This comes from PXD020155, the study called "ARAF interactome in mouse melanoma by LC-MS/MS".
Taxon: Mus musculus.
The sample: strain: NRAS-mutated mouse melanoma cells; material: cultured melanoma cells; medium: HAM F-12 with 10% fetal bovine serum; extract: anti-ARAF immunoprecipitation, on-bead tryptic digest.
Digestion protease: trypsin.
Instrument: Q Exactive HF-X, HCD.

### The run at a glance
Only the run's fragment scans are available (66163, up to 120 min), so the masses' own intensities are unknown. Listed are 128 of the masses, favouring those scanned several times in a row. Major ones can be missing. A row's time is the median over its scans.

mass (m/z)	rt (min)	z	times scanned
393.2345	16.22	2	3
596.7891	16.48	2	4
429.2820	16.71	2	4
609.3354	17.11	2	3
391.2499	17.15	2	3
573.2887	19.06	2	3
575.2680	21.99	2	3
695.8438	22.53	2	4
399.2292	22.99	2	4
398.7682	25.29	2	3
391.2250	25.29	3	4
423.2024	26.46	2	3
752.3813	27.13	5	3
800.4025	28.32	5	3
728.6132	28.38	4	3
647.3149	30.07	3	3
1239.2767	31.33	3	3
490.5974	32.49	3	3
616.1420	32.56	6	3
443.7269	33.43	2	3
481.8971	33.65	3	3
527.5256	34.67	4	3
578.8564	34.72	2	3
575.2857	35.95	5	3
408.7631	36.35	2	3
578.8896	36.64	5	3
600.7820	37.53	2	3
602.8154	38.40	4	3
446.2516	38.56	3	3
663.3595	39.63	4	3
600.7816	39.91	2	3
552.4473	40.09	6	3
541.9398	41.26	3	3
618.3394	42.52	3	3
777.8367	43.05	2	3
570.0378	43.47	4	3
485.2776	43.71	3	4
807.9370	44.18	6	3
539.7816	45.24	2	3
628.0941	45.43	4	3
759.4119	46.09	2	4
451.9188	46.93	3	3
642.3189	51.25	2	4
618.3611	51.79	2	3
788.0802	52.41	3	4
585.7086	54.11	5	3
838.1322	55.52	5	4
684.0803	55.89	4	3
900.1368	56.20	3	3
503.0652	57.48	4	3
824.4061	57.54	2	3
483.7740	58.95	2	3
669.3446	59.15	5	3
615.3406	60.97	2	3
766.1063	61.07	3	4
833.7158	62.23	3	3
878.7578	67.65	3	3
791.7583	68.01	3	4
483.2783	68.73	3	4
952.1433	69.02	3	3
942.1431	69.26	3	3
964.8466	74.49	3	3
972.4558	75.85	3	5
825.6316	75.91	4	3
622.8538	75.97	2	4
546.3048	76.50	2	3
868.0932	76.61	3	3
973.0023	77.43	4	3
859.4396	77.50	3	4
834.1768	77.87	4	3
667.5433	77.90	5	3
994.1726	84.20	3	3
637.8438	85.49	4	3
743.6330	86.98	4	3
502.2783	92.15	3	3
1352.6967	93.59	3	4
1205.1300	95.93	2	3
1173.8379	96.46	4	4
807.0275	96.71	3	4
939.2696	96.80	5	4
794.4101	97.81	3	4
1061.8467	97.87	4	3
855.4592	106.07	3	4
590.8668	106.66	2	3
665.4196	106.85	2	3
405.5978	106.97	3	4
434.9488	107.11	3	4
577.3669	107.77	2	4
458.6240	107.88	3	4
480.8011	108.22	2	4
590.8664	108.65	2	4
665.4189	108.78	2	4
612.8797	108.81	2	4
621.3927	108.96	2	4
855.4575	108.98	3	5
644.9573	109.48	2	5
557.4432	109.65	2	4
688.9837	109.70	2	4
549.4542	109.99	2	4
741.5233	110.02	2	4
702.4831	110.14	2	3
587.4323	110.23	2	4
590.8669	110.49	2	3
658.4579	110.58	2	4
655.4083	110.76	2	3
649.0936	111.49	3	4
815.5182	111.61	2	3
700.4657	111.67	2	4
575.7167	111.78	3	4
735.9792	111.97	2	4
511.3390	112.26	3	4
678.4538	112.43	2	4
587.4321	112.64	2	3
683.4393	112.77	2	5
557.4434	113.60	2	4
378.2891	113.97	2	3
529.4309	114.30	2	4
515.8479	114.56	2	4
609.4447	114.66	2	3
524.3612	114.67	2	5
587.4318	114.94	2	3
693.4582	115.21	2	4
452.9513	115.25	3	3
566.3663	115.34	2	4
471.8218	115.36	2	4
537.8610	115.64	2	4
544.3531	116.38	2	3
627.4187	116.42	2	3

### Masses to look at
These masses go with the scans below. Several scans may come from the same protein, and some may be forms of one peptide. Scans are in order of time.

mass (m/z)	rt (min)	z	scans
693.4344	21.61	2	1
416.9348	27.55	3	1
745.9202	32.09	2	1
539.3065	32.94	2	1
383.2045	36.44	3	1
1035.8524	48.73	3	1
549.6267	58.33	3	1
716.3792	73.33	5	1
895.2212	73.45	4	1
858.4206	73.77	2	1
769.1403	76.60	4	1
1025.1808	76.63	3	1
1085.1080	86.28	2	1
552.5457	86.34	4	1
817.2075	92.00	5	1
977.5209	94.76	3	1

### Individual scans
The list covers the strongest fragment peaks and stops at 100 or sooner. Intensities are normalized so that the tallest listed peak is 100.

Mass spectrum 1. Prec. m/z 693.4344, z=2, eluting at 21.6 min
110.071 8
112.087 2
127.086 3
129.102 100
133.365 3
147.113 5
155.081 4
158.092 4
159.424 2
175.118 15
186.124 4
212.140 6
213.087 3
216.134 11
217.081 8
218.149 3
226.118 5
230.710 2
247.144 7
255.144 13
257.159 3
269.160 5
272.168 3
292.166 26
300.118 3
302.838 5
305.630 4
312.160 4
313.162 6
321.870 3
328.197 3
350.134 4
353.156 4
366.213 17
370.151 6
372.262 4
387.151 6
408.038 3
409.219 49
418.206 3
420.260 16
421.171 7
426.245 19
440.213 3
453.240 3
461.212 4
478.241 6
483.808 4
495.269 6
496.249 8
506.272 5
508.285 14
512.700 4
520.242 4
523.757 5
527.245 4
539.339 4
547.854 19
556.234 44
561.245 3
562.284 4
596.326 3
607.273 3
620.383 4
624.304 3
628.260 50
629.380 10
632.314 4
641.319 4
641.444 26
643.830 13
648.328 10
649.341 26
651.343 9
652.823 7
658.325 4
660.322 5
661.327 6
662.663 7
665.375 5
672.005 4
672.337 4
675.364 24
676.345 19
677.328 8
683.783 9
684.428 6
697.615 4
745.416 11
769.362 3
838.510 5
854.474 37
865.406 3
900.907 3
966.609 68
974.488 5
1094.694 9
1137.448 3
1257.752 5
Fragment assignments:
147.113	y1 +K
372.262	y3 +PK
641.444	y5 +LR
966.609	y8 +PLD
483.808	y8 2+
1094.694	y9 +K
547.854	y9 2+
1257.752	y10 +Y
629.380	y10 2+
292.166	b2 +KY
420.260	b3 +K
745.416	b6 +PLD
620.383	b10 2+
129.102	y1-H2O
539.339	y9-NH3 2+
684.428	parent-H2O 2+
112.087	immonium R-NH3
Best match: KYKPLDLRPKK [0.99]

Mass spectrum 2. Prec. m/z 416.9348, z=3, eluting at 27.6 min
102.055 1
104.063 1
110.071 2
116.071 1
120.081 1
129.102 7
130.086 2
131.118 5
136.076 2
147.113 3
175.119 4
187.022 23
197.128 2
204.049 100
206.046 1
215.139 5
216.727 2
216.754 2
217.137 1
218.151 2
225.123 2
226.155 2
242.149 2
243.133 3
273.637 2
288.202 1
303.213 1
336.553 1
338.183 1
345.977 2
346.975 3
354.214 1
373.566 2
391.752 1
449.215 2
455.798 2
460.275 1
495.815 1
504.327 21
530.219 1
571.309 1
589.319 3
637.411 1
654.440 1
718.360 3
Fragment assignments:
175.119	y1 +R
288.202	y2 +L
654.440	y5 +PLR
391.752	y6 2+ +Q
455.798	y7 2+ +K
504.327	y8 2+ +P
336.553	y8 3+
242.149	b2 +LQ
637.411	y5-NH3
495.815	y8-NH3 2+
225.123	b2-NH3
Best match: LQPKQPLRLR [0.99]

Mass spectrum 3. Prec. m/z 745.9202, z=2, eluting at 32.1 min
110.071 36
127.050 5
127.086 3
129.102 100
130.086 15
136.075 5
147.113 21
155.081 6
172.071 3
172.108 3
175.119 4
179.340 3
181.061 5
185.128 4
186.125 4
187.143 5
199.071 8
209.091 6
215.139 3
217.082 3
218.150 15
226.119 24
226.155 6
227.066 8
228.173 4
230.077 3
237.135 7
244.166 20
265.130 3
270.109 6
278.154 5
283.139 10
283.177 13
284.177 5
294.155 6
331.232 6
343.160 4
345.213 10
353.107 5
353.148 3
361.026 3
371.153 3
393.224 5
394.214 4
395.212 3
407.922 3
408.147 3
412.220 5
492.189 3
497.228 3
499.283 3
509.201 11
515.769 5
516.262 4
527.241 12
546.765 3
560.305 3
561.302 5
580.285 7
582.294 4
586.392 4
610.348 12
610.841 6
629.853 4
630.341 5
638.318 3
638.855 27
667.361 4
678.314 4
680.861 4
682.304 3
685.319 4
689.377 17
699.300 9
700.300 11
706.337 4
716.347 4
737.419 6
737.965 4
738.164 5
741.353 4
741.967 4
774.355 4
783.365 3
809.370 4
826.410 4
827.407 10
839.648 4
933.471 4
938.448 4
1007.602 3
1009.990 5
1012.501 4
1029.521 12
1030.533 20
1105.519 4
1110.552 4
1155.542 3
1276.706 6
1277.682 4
Fragment assignments:
147.113	y1 +K
244.166	y2 +P
345.213	y3 +T
586.392	y5 +LK
1007.602	y9
610.348	y11 2+ +PD
1276.706	y12 +G
638.855	y12 2+
689.377	y13 2+ +T
215.139	b2 +IT
129.102	y1-H2O
130.086	y1-NH3
226.155	y2-H2O
629.853	y12-H2O 2+
630.341	y12-NH3 2+
680.861	y13-NH3 2+
187.143	a2
270.109	int(GPD)
110.071	immonium H
Best match: ITGPDANVHLKTPK [0.99]

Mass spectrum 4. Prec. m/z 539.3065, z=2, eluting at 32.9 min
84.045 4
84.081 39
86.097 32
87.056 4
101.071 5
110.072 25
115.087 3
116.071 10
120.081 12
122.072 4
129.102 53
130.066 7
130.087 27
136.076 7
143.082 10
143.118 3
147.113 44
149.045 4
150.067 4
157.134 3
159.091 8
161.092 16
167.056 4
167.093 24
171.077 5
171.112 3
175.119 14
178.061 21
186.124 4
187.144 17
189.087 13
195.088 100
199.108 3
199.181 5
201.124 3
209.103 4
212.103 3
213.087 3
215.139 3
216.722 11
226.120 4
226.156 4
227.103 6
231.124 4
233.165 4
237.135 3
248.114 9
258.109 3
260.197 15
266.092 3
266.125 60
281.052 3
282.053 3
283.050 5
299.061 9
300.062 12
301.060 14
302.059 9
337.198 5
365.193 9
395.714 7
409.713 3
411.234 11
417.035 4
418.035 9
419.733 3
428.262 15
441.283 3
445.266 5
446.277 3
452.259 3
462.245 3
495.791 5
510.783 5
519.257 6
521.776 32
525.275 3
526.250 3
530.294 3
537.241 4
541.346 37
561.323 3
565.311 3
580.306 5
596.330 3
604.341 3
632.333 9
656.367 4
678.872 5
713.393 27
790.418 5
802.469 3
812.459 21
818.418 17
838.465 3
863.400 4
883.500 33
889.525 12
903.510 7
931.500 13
Fragment assignments:
147.113	y1 +K
260.197	y2 +L
446.277	y3 +W
889.525	y7
445.266	y7 2+
495.791	y8 2+ +T
189.087	b2 +ST
519.257	b5 +SSR
632.333	b6 +L
818.418	b7 +W
409.713	b7 2+
931.500	b8 +L
129.102	y1-H2O
130.087	y1-NH3
171.077	b2-H2O
258.109	b3-H2O
161.092	a2
604.341	a6
790.418	a7
903.510	a8
84.081	immonium K-NH3
86.097	immonium L/I
159.091	immonium W
Best match: STSSRLWLK [0.99]

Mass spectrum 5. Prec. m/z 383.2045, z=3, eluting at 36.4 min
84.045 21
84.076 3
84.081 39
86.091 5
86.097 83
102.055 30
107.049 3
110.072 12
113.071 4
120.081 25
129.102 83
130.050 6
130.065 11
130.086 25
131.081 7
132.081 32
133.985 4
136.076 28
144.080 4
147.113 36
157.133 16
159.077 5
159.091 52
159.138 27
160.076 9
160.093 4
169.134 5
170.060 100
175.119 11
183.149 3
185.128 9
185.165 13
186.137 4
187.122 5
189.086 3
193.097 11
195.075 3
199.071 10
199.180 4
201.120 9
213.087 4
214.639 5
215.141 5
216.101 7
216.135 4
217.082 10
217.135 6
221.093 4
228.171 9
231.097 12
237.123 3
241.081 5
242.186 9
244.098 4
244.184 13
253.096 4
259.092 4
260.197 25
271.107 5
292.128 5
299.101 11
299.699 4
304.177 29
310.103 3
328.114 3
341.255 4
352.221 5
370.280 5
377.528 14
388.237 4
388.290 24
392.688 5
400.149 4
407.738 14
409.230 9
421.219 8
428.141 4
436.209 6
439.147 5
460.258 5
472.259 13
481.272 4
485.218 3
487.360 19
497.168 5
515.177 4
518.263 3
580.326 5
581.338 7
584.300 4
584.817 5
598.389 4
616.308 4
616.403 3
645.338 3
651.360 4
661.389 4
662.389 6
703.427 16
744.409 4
Fragment assignments:
147.113	y1 +K
260.197	y2 +L
388.290	y3 +K
487.360	y4 +V
244.184	y4 2+
616.403	y5 +E
352.221	y6 2+ +S
129.102	y1-H2O
130.086	y1-NH3
242.186	y2-H2O
370.280	y3-H2O
186.137	y3-NH3 2+
598.389	y5-H2O
299.699	y5-H2O 2+
407.738	y7-H2O 2+
472.259	y8-H2O 2+
377.528	parent-NH3 3+
341.255	int(VKL)
84.045	immonium E-H2O
84.081	immonium K-NH3
86.097	immonium L/I
102.055	immonium E
159.091	immonium W
160.093	immonium W 13C
Best match: WEESEVKLK [0.99]

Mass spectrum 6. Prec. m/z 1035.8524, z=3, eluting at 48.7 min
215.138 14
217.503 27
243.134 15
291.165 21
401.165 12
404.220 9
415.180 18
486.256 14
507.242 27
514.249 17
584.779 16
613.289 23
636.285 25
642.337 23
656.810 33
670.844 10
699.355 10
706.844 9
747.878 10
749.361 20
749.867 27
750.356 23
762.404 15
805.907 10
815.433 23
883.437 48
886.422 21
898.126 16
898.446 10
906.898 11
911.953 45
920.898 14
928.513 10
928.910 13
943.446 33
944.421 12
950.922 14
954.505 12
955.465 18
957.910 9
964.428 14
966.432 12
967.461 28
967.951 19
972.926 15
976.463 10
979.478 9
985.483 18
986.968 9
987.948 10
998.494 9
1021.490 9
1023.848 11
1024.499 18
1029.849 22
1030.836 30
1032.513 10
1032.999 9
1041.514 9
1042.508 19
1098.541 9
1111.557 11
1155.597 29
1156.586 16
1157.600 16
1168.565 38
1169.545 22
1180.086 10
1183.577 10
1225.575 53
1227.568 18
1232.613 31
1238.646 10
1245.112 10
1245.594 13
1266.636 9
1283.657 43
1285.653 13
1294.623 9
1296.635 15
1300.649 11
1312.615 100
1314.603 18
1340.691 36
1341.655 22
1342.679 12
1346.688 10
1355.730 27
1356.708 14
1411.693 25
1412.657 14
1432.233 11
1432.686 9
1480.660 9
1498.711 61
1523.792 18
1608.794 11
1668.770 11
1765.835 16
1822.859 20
Fragment assignments:
291.165	y3 +SGK
507.242	y5 +SE
636.285	y6 +E
749.361	y7 +L
886.422	y8 +H
943.446	y9 +G
1168.565	y11 +PQ
584.779	y11 2+
1225.575	y12 +G
613.289	y12 2+
1312.615	y13 +S
656.810	y13 2+
1411.693	y14 +V
1498.711	y15 +S
749.867	y15 2+
883.437	y18 2+ +PGL
1822.859	y19 +G
911.953	y19 2+
1032.513	y21 2+ +LQ
1111.557	y23 2+ +TG
1232.613	y26 2+ +GGQ
1296.635	y27 2+ +K
1432.233	y30 2+ +GDV
243.134	b2 +IE
415.180	b4 +GD
514.249	b5 +V
642.337	b6 +K
699.355	b7 +G
985.483	b10 +GQT
1042.508	b11 +G
1155.597	b12 +L
1283.657	b13 +Q
1340.691	b14 +G
670.844	b14 2+
747.878	b16 2+ +PG
1294.623	y13-H2O
967.461	y20-NH3 2+
1024.499	b11-H2O
1266.636	b13-NH3
215.138	a2
486.256	a5
1029.849	parent-H2O 3+
401.165	int(EGDV)
Best match: IEGDVKGGQTGLQGPGLSVSGPQGHLESESGK [0.99]

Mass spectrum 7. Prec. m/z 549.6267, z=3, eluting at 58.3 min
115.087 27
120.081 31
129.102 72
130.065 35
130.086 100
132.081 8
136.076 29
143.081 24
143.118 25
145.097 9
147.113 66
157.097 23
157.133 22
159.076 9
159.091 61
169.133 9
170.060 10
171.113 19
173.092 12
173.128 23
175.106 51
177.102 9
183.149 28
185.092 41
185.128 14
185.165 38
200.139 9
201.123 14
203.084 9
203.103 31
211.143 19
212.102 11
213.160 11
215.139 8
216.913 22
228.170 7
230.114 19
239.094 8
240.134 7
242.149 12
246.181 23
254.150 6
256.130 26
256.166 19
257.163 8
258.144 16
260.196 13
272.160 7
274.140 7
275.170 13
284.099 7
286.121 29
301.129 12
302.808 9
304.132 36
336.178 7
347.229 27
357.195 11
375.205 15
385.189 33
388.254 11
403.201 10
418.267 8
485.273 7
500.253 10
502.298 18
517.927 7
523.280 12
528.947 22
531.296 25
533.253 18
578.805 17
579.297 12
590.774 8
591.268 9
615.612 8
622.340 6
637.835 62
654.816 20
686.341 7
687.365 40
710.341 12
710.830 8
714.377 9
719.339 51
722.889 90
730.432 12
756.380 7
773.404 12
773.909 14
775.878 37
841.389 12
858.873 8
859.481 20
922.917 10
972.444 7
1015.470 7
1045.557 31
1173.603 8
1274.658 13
Fragment assignments:
147.113	y1 +K
260.196	y2 +I
730.432	y5 +QRW
859.481	y6 +E
1045.557	y7 +W
523.280	y7 2+
1173.603	y8 +Q
1274.658	y9 +T
637.835	y9 2+
687.365	y10 2+ +V
722.889	y11 2+ +A
773.404	y12 2+ +T
203.103	b2 +TT
274.140	b3 +A
129.102	y1-H2O
130.086	y1-NH3
578.805	y8-NH3 2+
714.377	y11-NH3 2+
185.092	b2-H2O
256.130	b3-H2O
175.106	a2
254.150	int(TAV-H2O)
272.160	int(TAV)
159.091	immonium W
773.909	y12 2+ 13C
Best match: TTAVTQWEQRWIK [0.99]

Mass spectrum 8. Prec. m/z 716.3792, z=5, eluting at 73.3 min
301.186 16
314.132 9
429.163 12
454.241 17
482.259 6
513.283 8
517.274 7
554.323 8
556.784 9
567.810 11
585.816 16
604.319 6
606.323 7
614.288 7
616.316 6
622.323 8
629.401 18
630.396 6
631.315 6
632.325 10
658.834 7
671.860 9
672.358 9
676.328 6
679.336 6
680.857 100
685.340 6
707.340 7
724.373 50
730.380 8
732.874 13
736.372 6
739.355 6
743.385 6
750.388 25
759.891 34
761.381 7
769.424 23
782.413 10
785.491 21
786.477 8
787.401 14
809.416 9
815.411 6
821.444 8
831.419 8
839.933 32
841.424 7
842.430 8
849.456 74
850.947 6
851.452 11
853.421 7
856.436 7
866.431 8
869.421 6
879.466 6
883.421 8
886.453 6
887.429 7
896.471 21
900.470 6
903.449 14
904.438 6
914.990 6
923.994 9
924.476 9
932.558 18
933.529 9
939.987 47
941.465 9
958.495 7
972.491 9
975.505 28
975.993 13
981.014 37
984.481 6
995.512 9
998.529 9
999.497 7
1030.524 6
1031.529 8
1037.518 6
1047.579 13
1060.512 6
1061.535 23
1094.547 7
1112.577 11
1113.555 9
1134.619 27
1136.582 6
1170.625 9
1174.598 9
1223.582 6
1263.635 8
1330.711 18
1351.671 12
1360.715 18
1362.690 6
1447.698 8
Fragment assignments:
301.186	y3 +GPK
629.401	y6 +SLK
785.491	y8 +GV
932.558	y9 +F
1047.579	y10 +D
1134.619	y11 +S
567.810	y11 2+
632.325	y12 2+ +E
1360.715	y13 +P
680.857	y13 2+
454.241	y13 3+
724.373	y14 2+ +S
759.891	y15 2+ +A
809.416	y16 2+ +V
939.987	y18 2+ +FN
622.323	b7
750.388	b9 +GA
849.456	b10 +V
1061.535	b12 +PD
616.316	b14 2+ +IG
1330.711	b15 +V
923.994	b20 2+
981.014	b21 2+ +N
815.411	b26 3+
671.860	y13-H2O 2+
604.319	b7-H2O
914.990	b20-H2O 2+
972.491	b21-NH3 2+
314.132	int(SPE)
429.163	int(PESD)
482.259	int(PDIGV)
672.358	y13-H2O 2+ 13C
Best match: GSGLGLHGAVPDIGVKGPSFNVASPESDFGVSLKGPK [0.99]

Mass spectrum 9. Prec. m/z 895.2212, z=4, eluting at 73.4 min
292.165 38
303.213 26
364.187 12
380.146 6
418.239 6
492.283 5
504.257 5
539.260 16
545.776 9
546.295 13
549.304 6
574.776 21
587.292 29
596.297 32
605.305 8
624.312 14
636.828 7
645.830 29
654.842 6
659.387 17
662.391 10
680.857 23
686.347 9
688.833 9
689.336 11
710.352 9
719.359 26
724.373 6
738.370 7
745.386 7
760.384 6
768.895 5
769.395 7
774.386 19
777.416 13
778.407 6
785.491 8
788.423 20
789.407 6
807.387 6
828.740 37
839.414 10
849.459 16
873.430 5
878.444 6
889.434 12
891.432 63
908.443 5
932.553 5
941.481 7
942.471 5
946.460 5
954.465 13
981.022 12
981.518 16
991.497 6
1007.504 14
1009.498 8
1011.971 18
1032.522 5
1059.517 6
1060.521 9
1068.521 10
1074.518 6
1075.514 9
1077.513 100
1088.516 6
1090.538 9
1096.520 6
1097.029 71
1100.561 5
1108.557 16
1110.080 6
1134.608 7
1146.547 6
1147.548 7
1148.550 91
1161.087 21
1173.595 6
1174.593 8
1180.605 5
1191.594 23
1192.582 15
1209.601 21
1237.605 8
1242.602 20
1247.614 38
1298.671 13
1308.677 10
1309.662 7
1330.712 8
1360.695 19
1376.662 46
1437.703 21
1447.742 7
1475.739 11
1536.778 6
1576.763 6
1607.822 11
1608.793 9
Same neutral mass as scan 8, in a different charge state and at about the same time. Shared peaks include scan 8's b15, b21 2+, y8, y9, y11, y13, y13 2+ and y14 2+.
Fragment assignments:
785.491	y8
932.553	y9 +F
1134.608	y11 +SD
1360.695	y13 +PE
680.857	y13 2+
1447.742	y14 +S
724.373	y14 2+
1060.521	y21 2+
849.459	b10
1330.712	b15
981.022	b21 2+
1100.561	b24-H2O 2+
981.518	b21 2+ 13C
Best match: GSGLGLHGAVPDIGVKGPSFNVASPESDFGVSLKGPK [0.90]

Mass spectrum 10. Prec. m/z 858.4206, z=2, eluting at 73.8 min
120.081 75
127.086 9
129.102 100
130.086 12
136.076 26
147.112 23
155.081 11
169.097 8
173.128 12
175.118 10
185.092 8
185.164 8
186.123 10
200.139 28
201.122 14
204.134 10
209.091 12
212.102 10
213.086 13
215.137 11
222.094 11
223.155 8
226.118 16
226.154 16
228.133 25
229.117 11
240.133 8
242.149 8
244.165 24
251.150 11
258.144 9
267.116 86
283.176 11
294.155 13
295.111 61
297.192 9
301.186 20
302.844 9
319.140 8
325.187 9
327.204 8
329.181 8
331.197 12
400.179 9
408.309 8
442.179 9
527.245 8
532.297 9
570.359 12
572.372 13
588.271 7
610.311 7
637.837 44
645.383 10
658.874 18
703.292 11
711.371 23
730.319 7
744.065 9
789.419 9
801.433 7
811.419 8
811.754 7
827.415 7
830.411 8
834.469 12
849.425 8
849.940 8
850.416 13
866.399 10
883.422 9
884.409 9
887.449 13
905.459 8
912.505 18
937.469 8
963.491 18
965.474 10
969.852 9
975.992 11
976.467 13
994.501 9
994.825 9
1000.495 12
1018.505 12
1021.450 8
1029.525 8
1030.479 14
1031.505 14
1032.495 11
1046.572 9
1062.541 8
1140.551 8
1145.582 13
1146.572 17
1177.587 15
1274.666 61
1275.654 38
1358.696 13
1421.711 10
Fragment assignments:
147.112	y1 +K
244.165	y2 +P
331.197	y3 +S
572.372	y5 +IK
834.469	y7 +FD
1177.587	y10 +DVE
1274.666	y11 +P
637.837	y11 2+
1421.711	y12 +F
711.371	y12 2+
295.111	b2 +MY
442.179	b3 +F
129.102	y1-H2O
130.086	y1-NH3
226.154	y2-H2O
267.116	a2
849.425	parent-H2O 2+
703.292	int(PDVEFD)
120.081	immonium F
136.076	immonium Y
Best match: MYFPDVEFDIKSPK [0.99]

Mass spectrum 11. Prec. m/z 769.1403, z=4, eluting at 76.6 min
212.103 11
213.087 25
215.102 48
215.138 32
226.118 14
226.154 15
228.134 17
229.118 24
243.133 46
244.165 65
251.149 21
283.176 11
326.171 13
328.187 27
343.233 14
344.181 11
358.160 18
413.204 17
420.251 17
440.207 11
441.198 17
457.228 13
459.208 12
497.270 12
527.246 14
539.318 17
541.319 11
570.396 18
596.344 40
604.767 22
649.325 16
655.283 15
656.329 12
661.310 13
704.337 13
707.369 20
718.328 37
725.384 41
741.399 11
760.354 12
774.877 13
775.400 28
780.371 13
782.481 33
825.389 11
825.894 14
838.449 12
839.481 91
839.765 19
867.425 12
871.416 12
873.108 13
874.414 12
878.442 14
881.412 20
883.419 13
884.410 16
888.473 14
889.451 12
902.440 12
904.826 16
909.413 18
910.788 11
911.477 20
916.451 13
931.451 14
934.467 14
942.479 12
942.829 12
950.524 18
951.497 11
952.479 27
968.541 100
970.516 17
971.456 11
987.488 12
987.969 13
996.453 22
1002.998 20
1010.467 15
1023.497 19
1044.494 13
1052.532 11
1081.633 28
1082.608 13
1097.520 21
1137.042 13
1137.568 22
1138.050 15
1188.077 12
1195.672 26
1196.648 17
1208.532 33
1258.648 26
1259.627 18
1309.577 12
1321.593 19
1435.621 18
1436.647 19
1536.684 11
Fragment assignments:
244.165	y2 +PK
343.233	y3 +V
570.396	y5 +VK
782.481	y7 +PD
420.251	y8 2+ +G
968.541	y9 +E
1081.633	y10 +I
541.319	y10 2+
1195.672	y11 +N
934.467	y17 2+
1002.998	y18 2+ +H
1052.532	y19 2+ +V
1258.648	y23 2+
873.108	y24 3+ +T
215.102	b2 +VD
328.187	b3 +L
457.228	b4 +E
825.894	b15 2+
226.154	y2-H2O
950.524	y9-H2O
951.497	y9-NH3
952.479	b9-H2O
987.969	b18-H2O 2+
1044.494	b19-H2O 2+
326.171	int(PDI)
344.181	int(LET)
358.160	int(DLE)
413.204	int(PSLD)
459.208	int(DLET)
539.318	int(PDVKV)
649.325	int(PSLDVH)
Best match: VDLETPSLDVHMESPDINIEGPDVKVPK [0.99]

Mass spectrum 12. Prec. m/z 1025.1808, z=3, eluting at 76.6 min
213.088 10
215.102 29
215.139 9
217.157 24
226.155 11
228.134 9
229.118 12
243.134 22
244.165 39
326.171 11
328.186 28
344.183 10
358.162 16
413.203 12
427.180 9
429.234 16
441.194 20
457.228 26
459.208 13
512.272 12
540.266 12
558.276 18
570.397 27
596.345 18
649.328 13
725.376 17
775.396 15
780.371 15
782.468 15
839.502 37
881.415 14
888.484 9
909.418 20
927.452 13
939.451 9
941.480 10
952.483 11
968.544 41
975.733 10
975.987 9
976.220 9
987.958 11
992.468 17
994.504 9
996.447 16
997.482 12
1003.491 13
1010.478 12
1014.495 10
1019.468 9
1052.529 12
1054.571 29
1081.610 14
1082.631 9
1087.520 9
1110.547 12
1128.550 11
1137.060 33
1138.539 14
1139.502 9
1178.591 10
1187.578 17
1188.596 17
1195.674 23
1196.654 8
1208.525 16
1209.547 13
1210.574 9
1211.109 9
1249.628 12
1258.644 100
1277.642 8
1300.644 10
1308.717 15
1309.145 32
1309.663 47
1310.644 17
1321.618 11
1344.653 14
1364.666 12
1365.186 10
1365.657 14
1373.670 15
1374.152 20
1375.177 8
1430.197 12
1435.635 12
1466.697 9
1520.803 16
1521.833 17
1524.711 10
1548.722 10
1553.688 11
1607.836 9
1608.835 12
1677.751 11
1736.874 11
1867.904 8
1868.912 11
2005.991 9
Same neutral mass as scan 11, in a different charge state and at about the same time. Shared peaks include that scan's y2, y5, y7, y9, y10, y11, y19 2+ and y23 2+.
Fragment assignments:
244.165	y2 +PK
570.397	y5 +VKV
782.468	y7 +PD
839.502	y8 +G
968.544	y9 +E
1081.610	y10 +I
1195.674	y11 +N
1520.803	y14 +PDI
1607.836	y15 +S
1736.874	y16 +E
1052.529	y19 2+ +VHM
1258.644	y23 2+
1309.145	y24 2+ +T
1373.670	y25 2+ +E
215.102	b2 +VD
328.186	b3 +L
457.228	b4 +E
558.276	b5 +T
1466.697	b13
1553.688	b14 +S
226.155	y2-H2O
994.504	y18-NH3 2+
1249.628	y23-H2O 2+
1300.644	y24-NH3 2+
1364.666	y25-H2O 2+
1365.186	y25-NH3 2+
540.266	b5-H2O
1188.596	b11-H2O
987.958	b18-H2O 2+
429.234	a4
326.171	int(PDI)
344.183	int(LET)
358.162	int(DLE)
413.203	int(PSLD)
459.208	int(DLET)
512.272	int(PSLDV)
649.328	int(PSLDVH)
1608.835	y15 13C
Best match: VDLETPSLDVHMESPDINIEGPDVKVPK [0.99]

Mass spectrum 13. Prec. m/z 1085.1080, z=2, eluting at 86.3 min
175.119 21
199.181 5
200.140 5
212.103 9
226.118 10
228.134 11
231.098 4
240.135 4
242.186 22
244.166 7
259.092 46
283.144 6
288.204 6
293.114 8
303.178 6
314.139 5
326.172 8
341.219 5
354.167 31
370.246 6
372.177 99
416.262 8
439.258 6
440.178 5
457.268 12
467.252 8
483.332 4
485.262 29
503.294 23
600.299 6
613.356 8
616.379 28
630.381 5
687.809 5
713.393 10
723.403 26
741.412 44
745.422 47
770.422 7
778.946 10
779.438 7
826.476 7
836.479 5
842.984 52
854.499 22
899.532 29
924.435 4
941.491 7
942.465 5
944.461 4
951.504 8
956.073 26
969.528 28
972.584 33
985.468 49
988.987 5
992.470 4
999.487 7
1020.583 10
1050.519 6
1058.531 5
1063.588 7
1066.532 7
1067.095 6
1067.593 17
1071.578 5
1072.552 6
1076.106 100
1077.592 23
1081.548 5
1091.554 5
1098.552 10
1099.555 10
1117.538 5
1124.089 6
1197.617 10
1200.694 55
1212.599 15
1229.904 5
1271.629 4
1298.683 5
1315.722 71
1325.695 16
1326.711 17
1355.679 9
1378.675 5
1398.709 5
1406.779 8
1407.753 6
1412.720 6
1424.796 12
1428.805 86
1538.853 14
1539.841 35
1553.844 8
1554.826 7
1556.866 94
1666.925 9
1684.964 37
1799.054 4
Fragment assignments:
175.119	y1 +R
288.204	y2 +L
416.262	y3 +Q
503.294	y4 +S
616.379	y5 +L
745.422	y6 +E
972.584	y8 +KV
1200.694	y10 +DL
1315.722	y11 +D
1428.805	y12 +L
1556.866	y13 +Q
1684.964	y14 +K
842.984	y14 2+
899.532	y15 2+ +L
956.073	y16 2+ +L
1020.583	y17 2+ +E
259.092	b2 +EE
372.177	b3 +L
485.262	b4 +L
613.356	b5 +K
741.412	b6 +Q
854.499	b7 +L
969.528	b8 +D
1424.796	b12
1553.844	b13 +E
1666.925	b14 +L
826.476	y7-H2O
1538.853	y13-H2O
1539.841	y13-NH3
770.422	y13-NH3 2+
354.167	b3-H2O
467.252	b4-H2O
723.403	b6-H2O
1406.779	b12-H2O
231.098	a2
457.268	a4
1076.106	parent-H2O 2+
242.186	int(LK)
370.246	int(LKQ)
483.332	int(LLKQ)
Best match: EELLKQLDDLKVELSQLR [0.99]

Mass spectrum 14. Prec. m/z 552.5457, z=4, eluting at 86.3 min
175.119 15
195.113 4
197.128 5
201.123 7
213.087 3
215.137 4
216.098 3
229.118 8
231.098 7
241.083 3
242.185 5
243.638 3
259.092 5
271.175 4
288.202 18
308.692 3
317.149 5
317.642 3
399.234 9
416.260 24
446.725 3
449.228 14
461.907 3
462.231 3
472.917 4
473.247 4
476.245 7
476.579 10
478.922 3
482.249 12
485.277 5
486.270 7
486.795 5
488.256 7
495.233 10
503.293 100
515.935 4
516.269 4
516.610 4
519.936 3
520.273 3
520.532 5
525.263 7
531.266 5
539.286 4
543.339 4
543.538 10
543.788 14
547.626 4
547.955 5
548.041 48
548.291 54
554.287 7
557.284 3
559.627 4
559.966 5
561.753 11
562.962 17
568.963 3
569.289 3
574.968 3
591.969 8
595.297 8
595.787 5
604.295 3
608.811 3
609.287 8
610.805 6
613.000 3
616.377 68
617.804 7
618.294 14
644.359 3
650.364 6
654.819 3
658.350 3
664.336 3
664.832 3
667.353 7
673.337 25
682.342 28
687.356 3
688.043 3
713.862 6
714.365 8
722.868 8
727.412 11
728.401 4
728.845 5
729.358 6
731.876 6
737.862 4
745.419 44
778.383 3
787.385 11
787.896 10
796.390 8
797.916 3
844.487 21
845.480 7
Compared with scan 13, this peptide measures about 37.95 Da heavier. The peaks in common include scan 13's b2, y1, y2, y3, y4, y5 and y6.
Fragment assignments:
175.119	y1 +R
288.202	y2 +L
416.260	y3 +Q
503.293	y4 +S
616.377	y5 +L
308.692	y5 2+
745.419	y6 +E
844.487	y7 +V
486.795	y8 2+ +K
543.339	y9 2+ +L
797.916	y13 2+
574.968	y14 3+ +K
650.364	y16 3+ +LL
259.092	b2 +EE
561.753	b9 2+
618.294	b10 2+ +L
682.342	b11 2+ +K
731.876	b12 2+ +V
488.256	b12 3+
796.390	b13 2+ +E
531.266	b13 3+
568.963	b14 3+ +L
271.175	y2-NH3
399.234	y3-NH3
485.277	y4-H2O
486.270	y4-NH3
243.638	y4-NH3 2+
727.412	y6-H2O
728.401	y6-NH3
241.083	b2-H2O
495.233	b8-H2O 2+
609.287	b10-H2O 2+
673.337	b11-H2O 2+
722.868	b12-H2O 2+
787.385	b13-H2O 2+
231.098	a2
548.041	parent-H2O 4+
548.291	parent-NH3 4+
201.123	int(LS)
216.098	int(SQ)
229.118	int(DL)
242.185	int(LK)
Best match: EELLKQLDDLKVELSQLR with a calcium ion in place of two protons (+37.947 Da) (unlocalised) [0.90]

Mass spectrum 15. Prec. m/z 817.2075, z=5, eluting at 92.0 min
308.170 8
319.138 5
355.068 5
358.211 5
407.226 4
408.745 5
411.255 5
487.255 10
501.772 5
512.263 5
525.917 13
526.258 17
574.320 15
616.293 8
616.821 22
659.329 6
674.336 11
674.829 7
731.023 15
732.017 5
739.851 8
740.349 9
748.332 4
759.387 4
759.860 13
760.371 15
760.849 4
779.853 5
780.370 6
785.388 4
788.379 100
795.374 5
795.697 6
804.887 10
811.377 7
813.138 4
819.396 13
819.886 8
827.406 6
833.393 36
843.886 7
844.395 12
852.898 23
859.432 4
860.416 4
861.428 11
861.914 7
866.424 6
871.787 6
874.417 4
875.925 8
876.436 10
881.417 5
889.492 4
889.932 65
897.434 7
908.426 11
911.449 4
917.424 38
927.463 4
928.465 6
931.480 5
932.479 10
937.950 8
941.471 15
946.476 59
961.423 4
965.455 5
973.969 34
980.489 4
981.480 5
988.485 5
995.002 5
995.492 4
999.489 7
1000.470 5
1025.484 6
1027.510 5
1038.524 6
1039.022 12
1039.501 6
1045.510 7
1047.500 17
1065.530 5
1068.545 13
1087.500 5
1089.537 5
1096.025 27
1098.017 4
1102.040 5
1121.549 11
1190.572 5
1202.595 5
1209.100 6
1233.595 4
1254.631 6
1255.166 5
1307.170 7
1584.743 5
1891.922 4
Fragment assignments:
408.745	y6 2+
501.772	y8 2+ +AD
616.821	y10 2+ +TE
674.336	y11 2+ +D
739.851	y12 2+ +M
788.379	y13 2+ +P
525.917	y13 3+
852.898	y14 2+ +E
917.424	y15 2+ +E
973.969	y16 2+ +L
1047.500	y17 2+ +F
1096.025	y18 2+ +P
731.023	y18 3+
1209.100	y20 2+ +LL
308.170	b3 +AVH
512.263	b5 +GF
659.329	b6 +F
760.371	b7 +T
759.860	b14 2+
833.393	b15 2+ +F
889.932	b16 2+ +L
1891.922	b17 +L
946.476	b17 2+
995.002	b18 2+ +P
1068.545	b19 2+ +F
843.886	y14-H2O 2+
844.395	y14-NH3 2+
908.426	y15-H2O 2+
965.455	y16-NH3 2+
1087.500	y18-NH3 2+
881.417	b16-NH3 2+
937.950	b17-NH3 2+
358.211	int(LPF)
487.255	int(PFLE)
616.293	int(PFLEE)
740.349	y12 2+ 13C
Best match: AVHGFFTSNNATRDFLLPFLEEPMDTEADLQFRPR [0.90]

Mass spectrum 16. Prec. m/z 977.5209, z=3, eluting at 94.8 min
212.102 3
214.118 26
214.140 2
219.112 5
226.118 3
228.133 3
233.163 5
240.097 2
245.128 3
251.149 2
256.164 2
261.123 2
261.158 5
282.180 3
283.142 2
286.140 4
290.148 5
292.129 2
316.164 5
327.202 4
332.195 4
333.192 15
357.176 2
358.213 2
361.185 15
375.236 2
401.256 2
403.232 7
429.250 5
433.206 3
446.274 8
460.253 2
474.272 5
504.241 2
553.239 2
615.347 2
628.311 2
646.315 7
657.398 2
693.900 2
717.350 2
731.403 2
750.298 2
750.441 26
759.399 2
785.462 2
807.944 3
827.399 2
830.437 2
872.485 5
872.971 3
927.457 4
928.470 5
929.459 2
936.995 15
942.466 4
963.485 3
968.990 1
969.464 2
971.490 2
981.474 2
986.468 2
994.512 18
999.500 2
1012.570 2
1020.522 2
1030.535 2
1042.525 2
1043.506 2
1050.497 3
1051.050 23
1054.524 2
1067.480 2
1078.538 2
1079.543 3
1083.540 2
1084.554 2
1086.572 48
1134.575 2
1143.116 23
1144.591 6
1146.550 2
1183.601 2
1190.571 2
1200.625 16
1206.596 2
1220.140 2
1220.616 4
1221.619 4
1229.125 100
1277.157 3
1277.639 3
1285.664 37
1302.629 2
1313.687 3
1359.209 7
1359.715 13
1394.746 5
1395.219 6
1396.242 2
Fragment assignments:
657.398	y6
785.462	y7 +Q
1012.570	y9 +QV
693.900	y12 2+ +RAF
750.441	y13 2+ +L
807.944	y14 2+ +D
872.485	y15 2+ +E
936.995	y16 2+ +E
994.512	y17 2+ +D
1051.050	y18 2+ +L
1086.572	y19 2+ +A
1143.116	y20 2+ +I
1200.625	y21 2+ +D
1229.125	y22 2+ +G
1285.664	y23 2+ +L
1359.209	y24 2+ +F
1394.746	y25 2+ +A
214.118	b3 +AAA
361.185	b4 +F
474.272	b5 +L
646.315	b7 +GD
759.399	b8 +I
830.437	b9 +A
928.470	y16-NH3 2+
1042.525	y18-NH3 2+
1220.140	y22-H2O 2+
1220.616	y22-NH3 2+
1277.157	y23-NH3 2+
628.311	b7-H2O
333.192	a4
446.274	a5
731.403	a8
219.112	int(AF)
228.133	int(QV)
233.163	int(FL-CO)
261.158	int(FL)
286.140	int(LGD)
290.148	int(AAF)
332.195	int(AFL)
357.176	int(GDIA)
403.232	int(AAFL)
433.206	int(FLGD)
1359.715	y24 2+ 13C
Best match: AAAFLGDIALDEEDLRAFQVQQAAVLR [0.99]

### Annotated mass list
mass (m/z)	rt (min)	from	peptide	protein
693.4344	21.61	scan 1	KYKPLDLRPKK	Rpl35
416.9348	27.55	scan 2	LQPKQPLRLR	Med16
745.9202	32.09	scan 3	ITGPDANVHLKTPK	Ahnak
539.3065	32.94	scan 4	STSSRLWLK	Bmp1
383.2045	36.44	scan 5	WEESEVKLK	Ahnak
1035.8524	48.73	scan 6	IEGDVKGGQTGLQGPGLSVSGPQGHLESESGK	Ahnak
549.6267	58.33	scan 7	TTAVTQWEQRWIK	Med16
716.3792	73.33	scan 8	GSGLGLHGAVPDIGVKGPSFNVASPESDFGVSLKGPK	Ahnak
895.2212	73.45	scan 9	GSGLGLHGAVPDIGVKGPSFNVASPESDFGVSLKGPK	Ahnak
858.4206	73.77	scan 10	MYFPDVEFDIKSPK	Ahnak
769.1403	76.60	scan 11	VDLETPSLDVHMESPDINIEGPDVKVPK	Ahnak
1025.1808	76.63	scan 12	VDLETPSLDVHMESPDINIEGPDVKVPK	Ahnak
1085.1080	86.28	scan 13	EELLKQLDDLKVELSQLR	Rpl35
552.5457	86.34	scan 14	EELLKQLDDLKVELSQLR plus a calcium ion in place of two protons (+37.947 Da), site not determined	Rpl35
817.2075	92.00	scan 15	AVHGFFTSNNATRDFLLPFLEEPMDTEADLQFRPR	Psmd3
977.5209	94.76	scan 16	AAAFLGDIALDEEDLRAFQVQQAAVLR	Bmp1

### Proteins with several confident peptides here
- Scans 1, 13 and 14: 2 peptides of Large ribosomal subunit protein uL29 (Rpl35, Q6ZWV7). These scans cover residues 15-32 and 77-87 of its 123 residues.
- Scans 2 and 7: 2 peptides of Mediator of RNA polymerase II transcription subunit 16 (Med16, Q6PGF3). These scans cover residues 729-738 and 800-812 of its 828 residues.
- Scans 3, 5, 6, 8, 9, 10, 11 and 12: 6 peptides of AHNAK nucleoprotein (Ahnak, E9Q616). These scans cover residues 4694-4707, 4727-4754, 4868-4881, 5302-5338, 5397-5428 and 5473-5481 of its 5656 residues.
- Scans 4 and 16: 2 peptides of Bone morphogenetic protein 1 (Bmp1, P98063). These scans cover residues 56-82 and 525-533 of its 991 residues.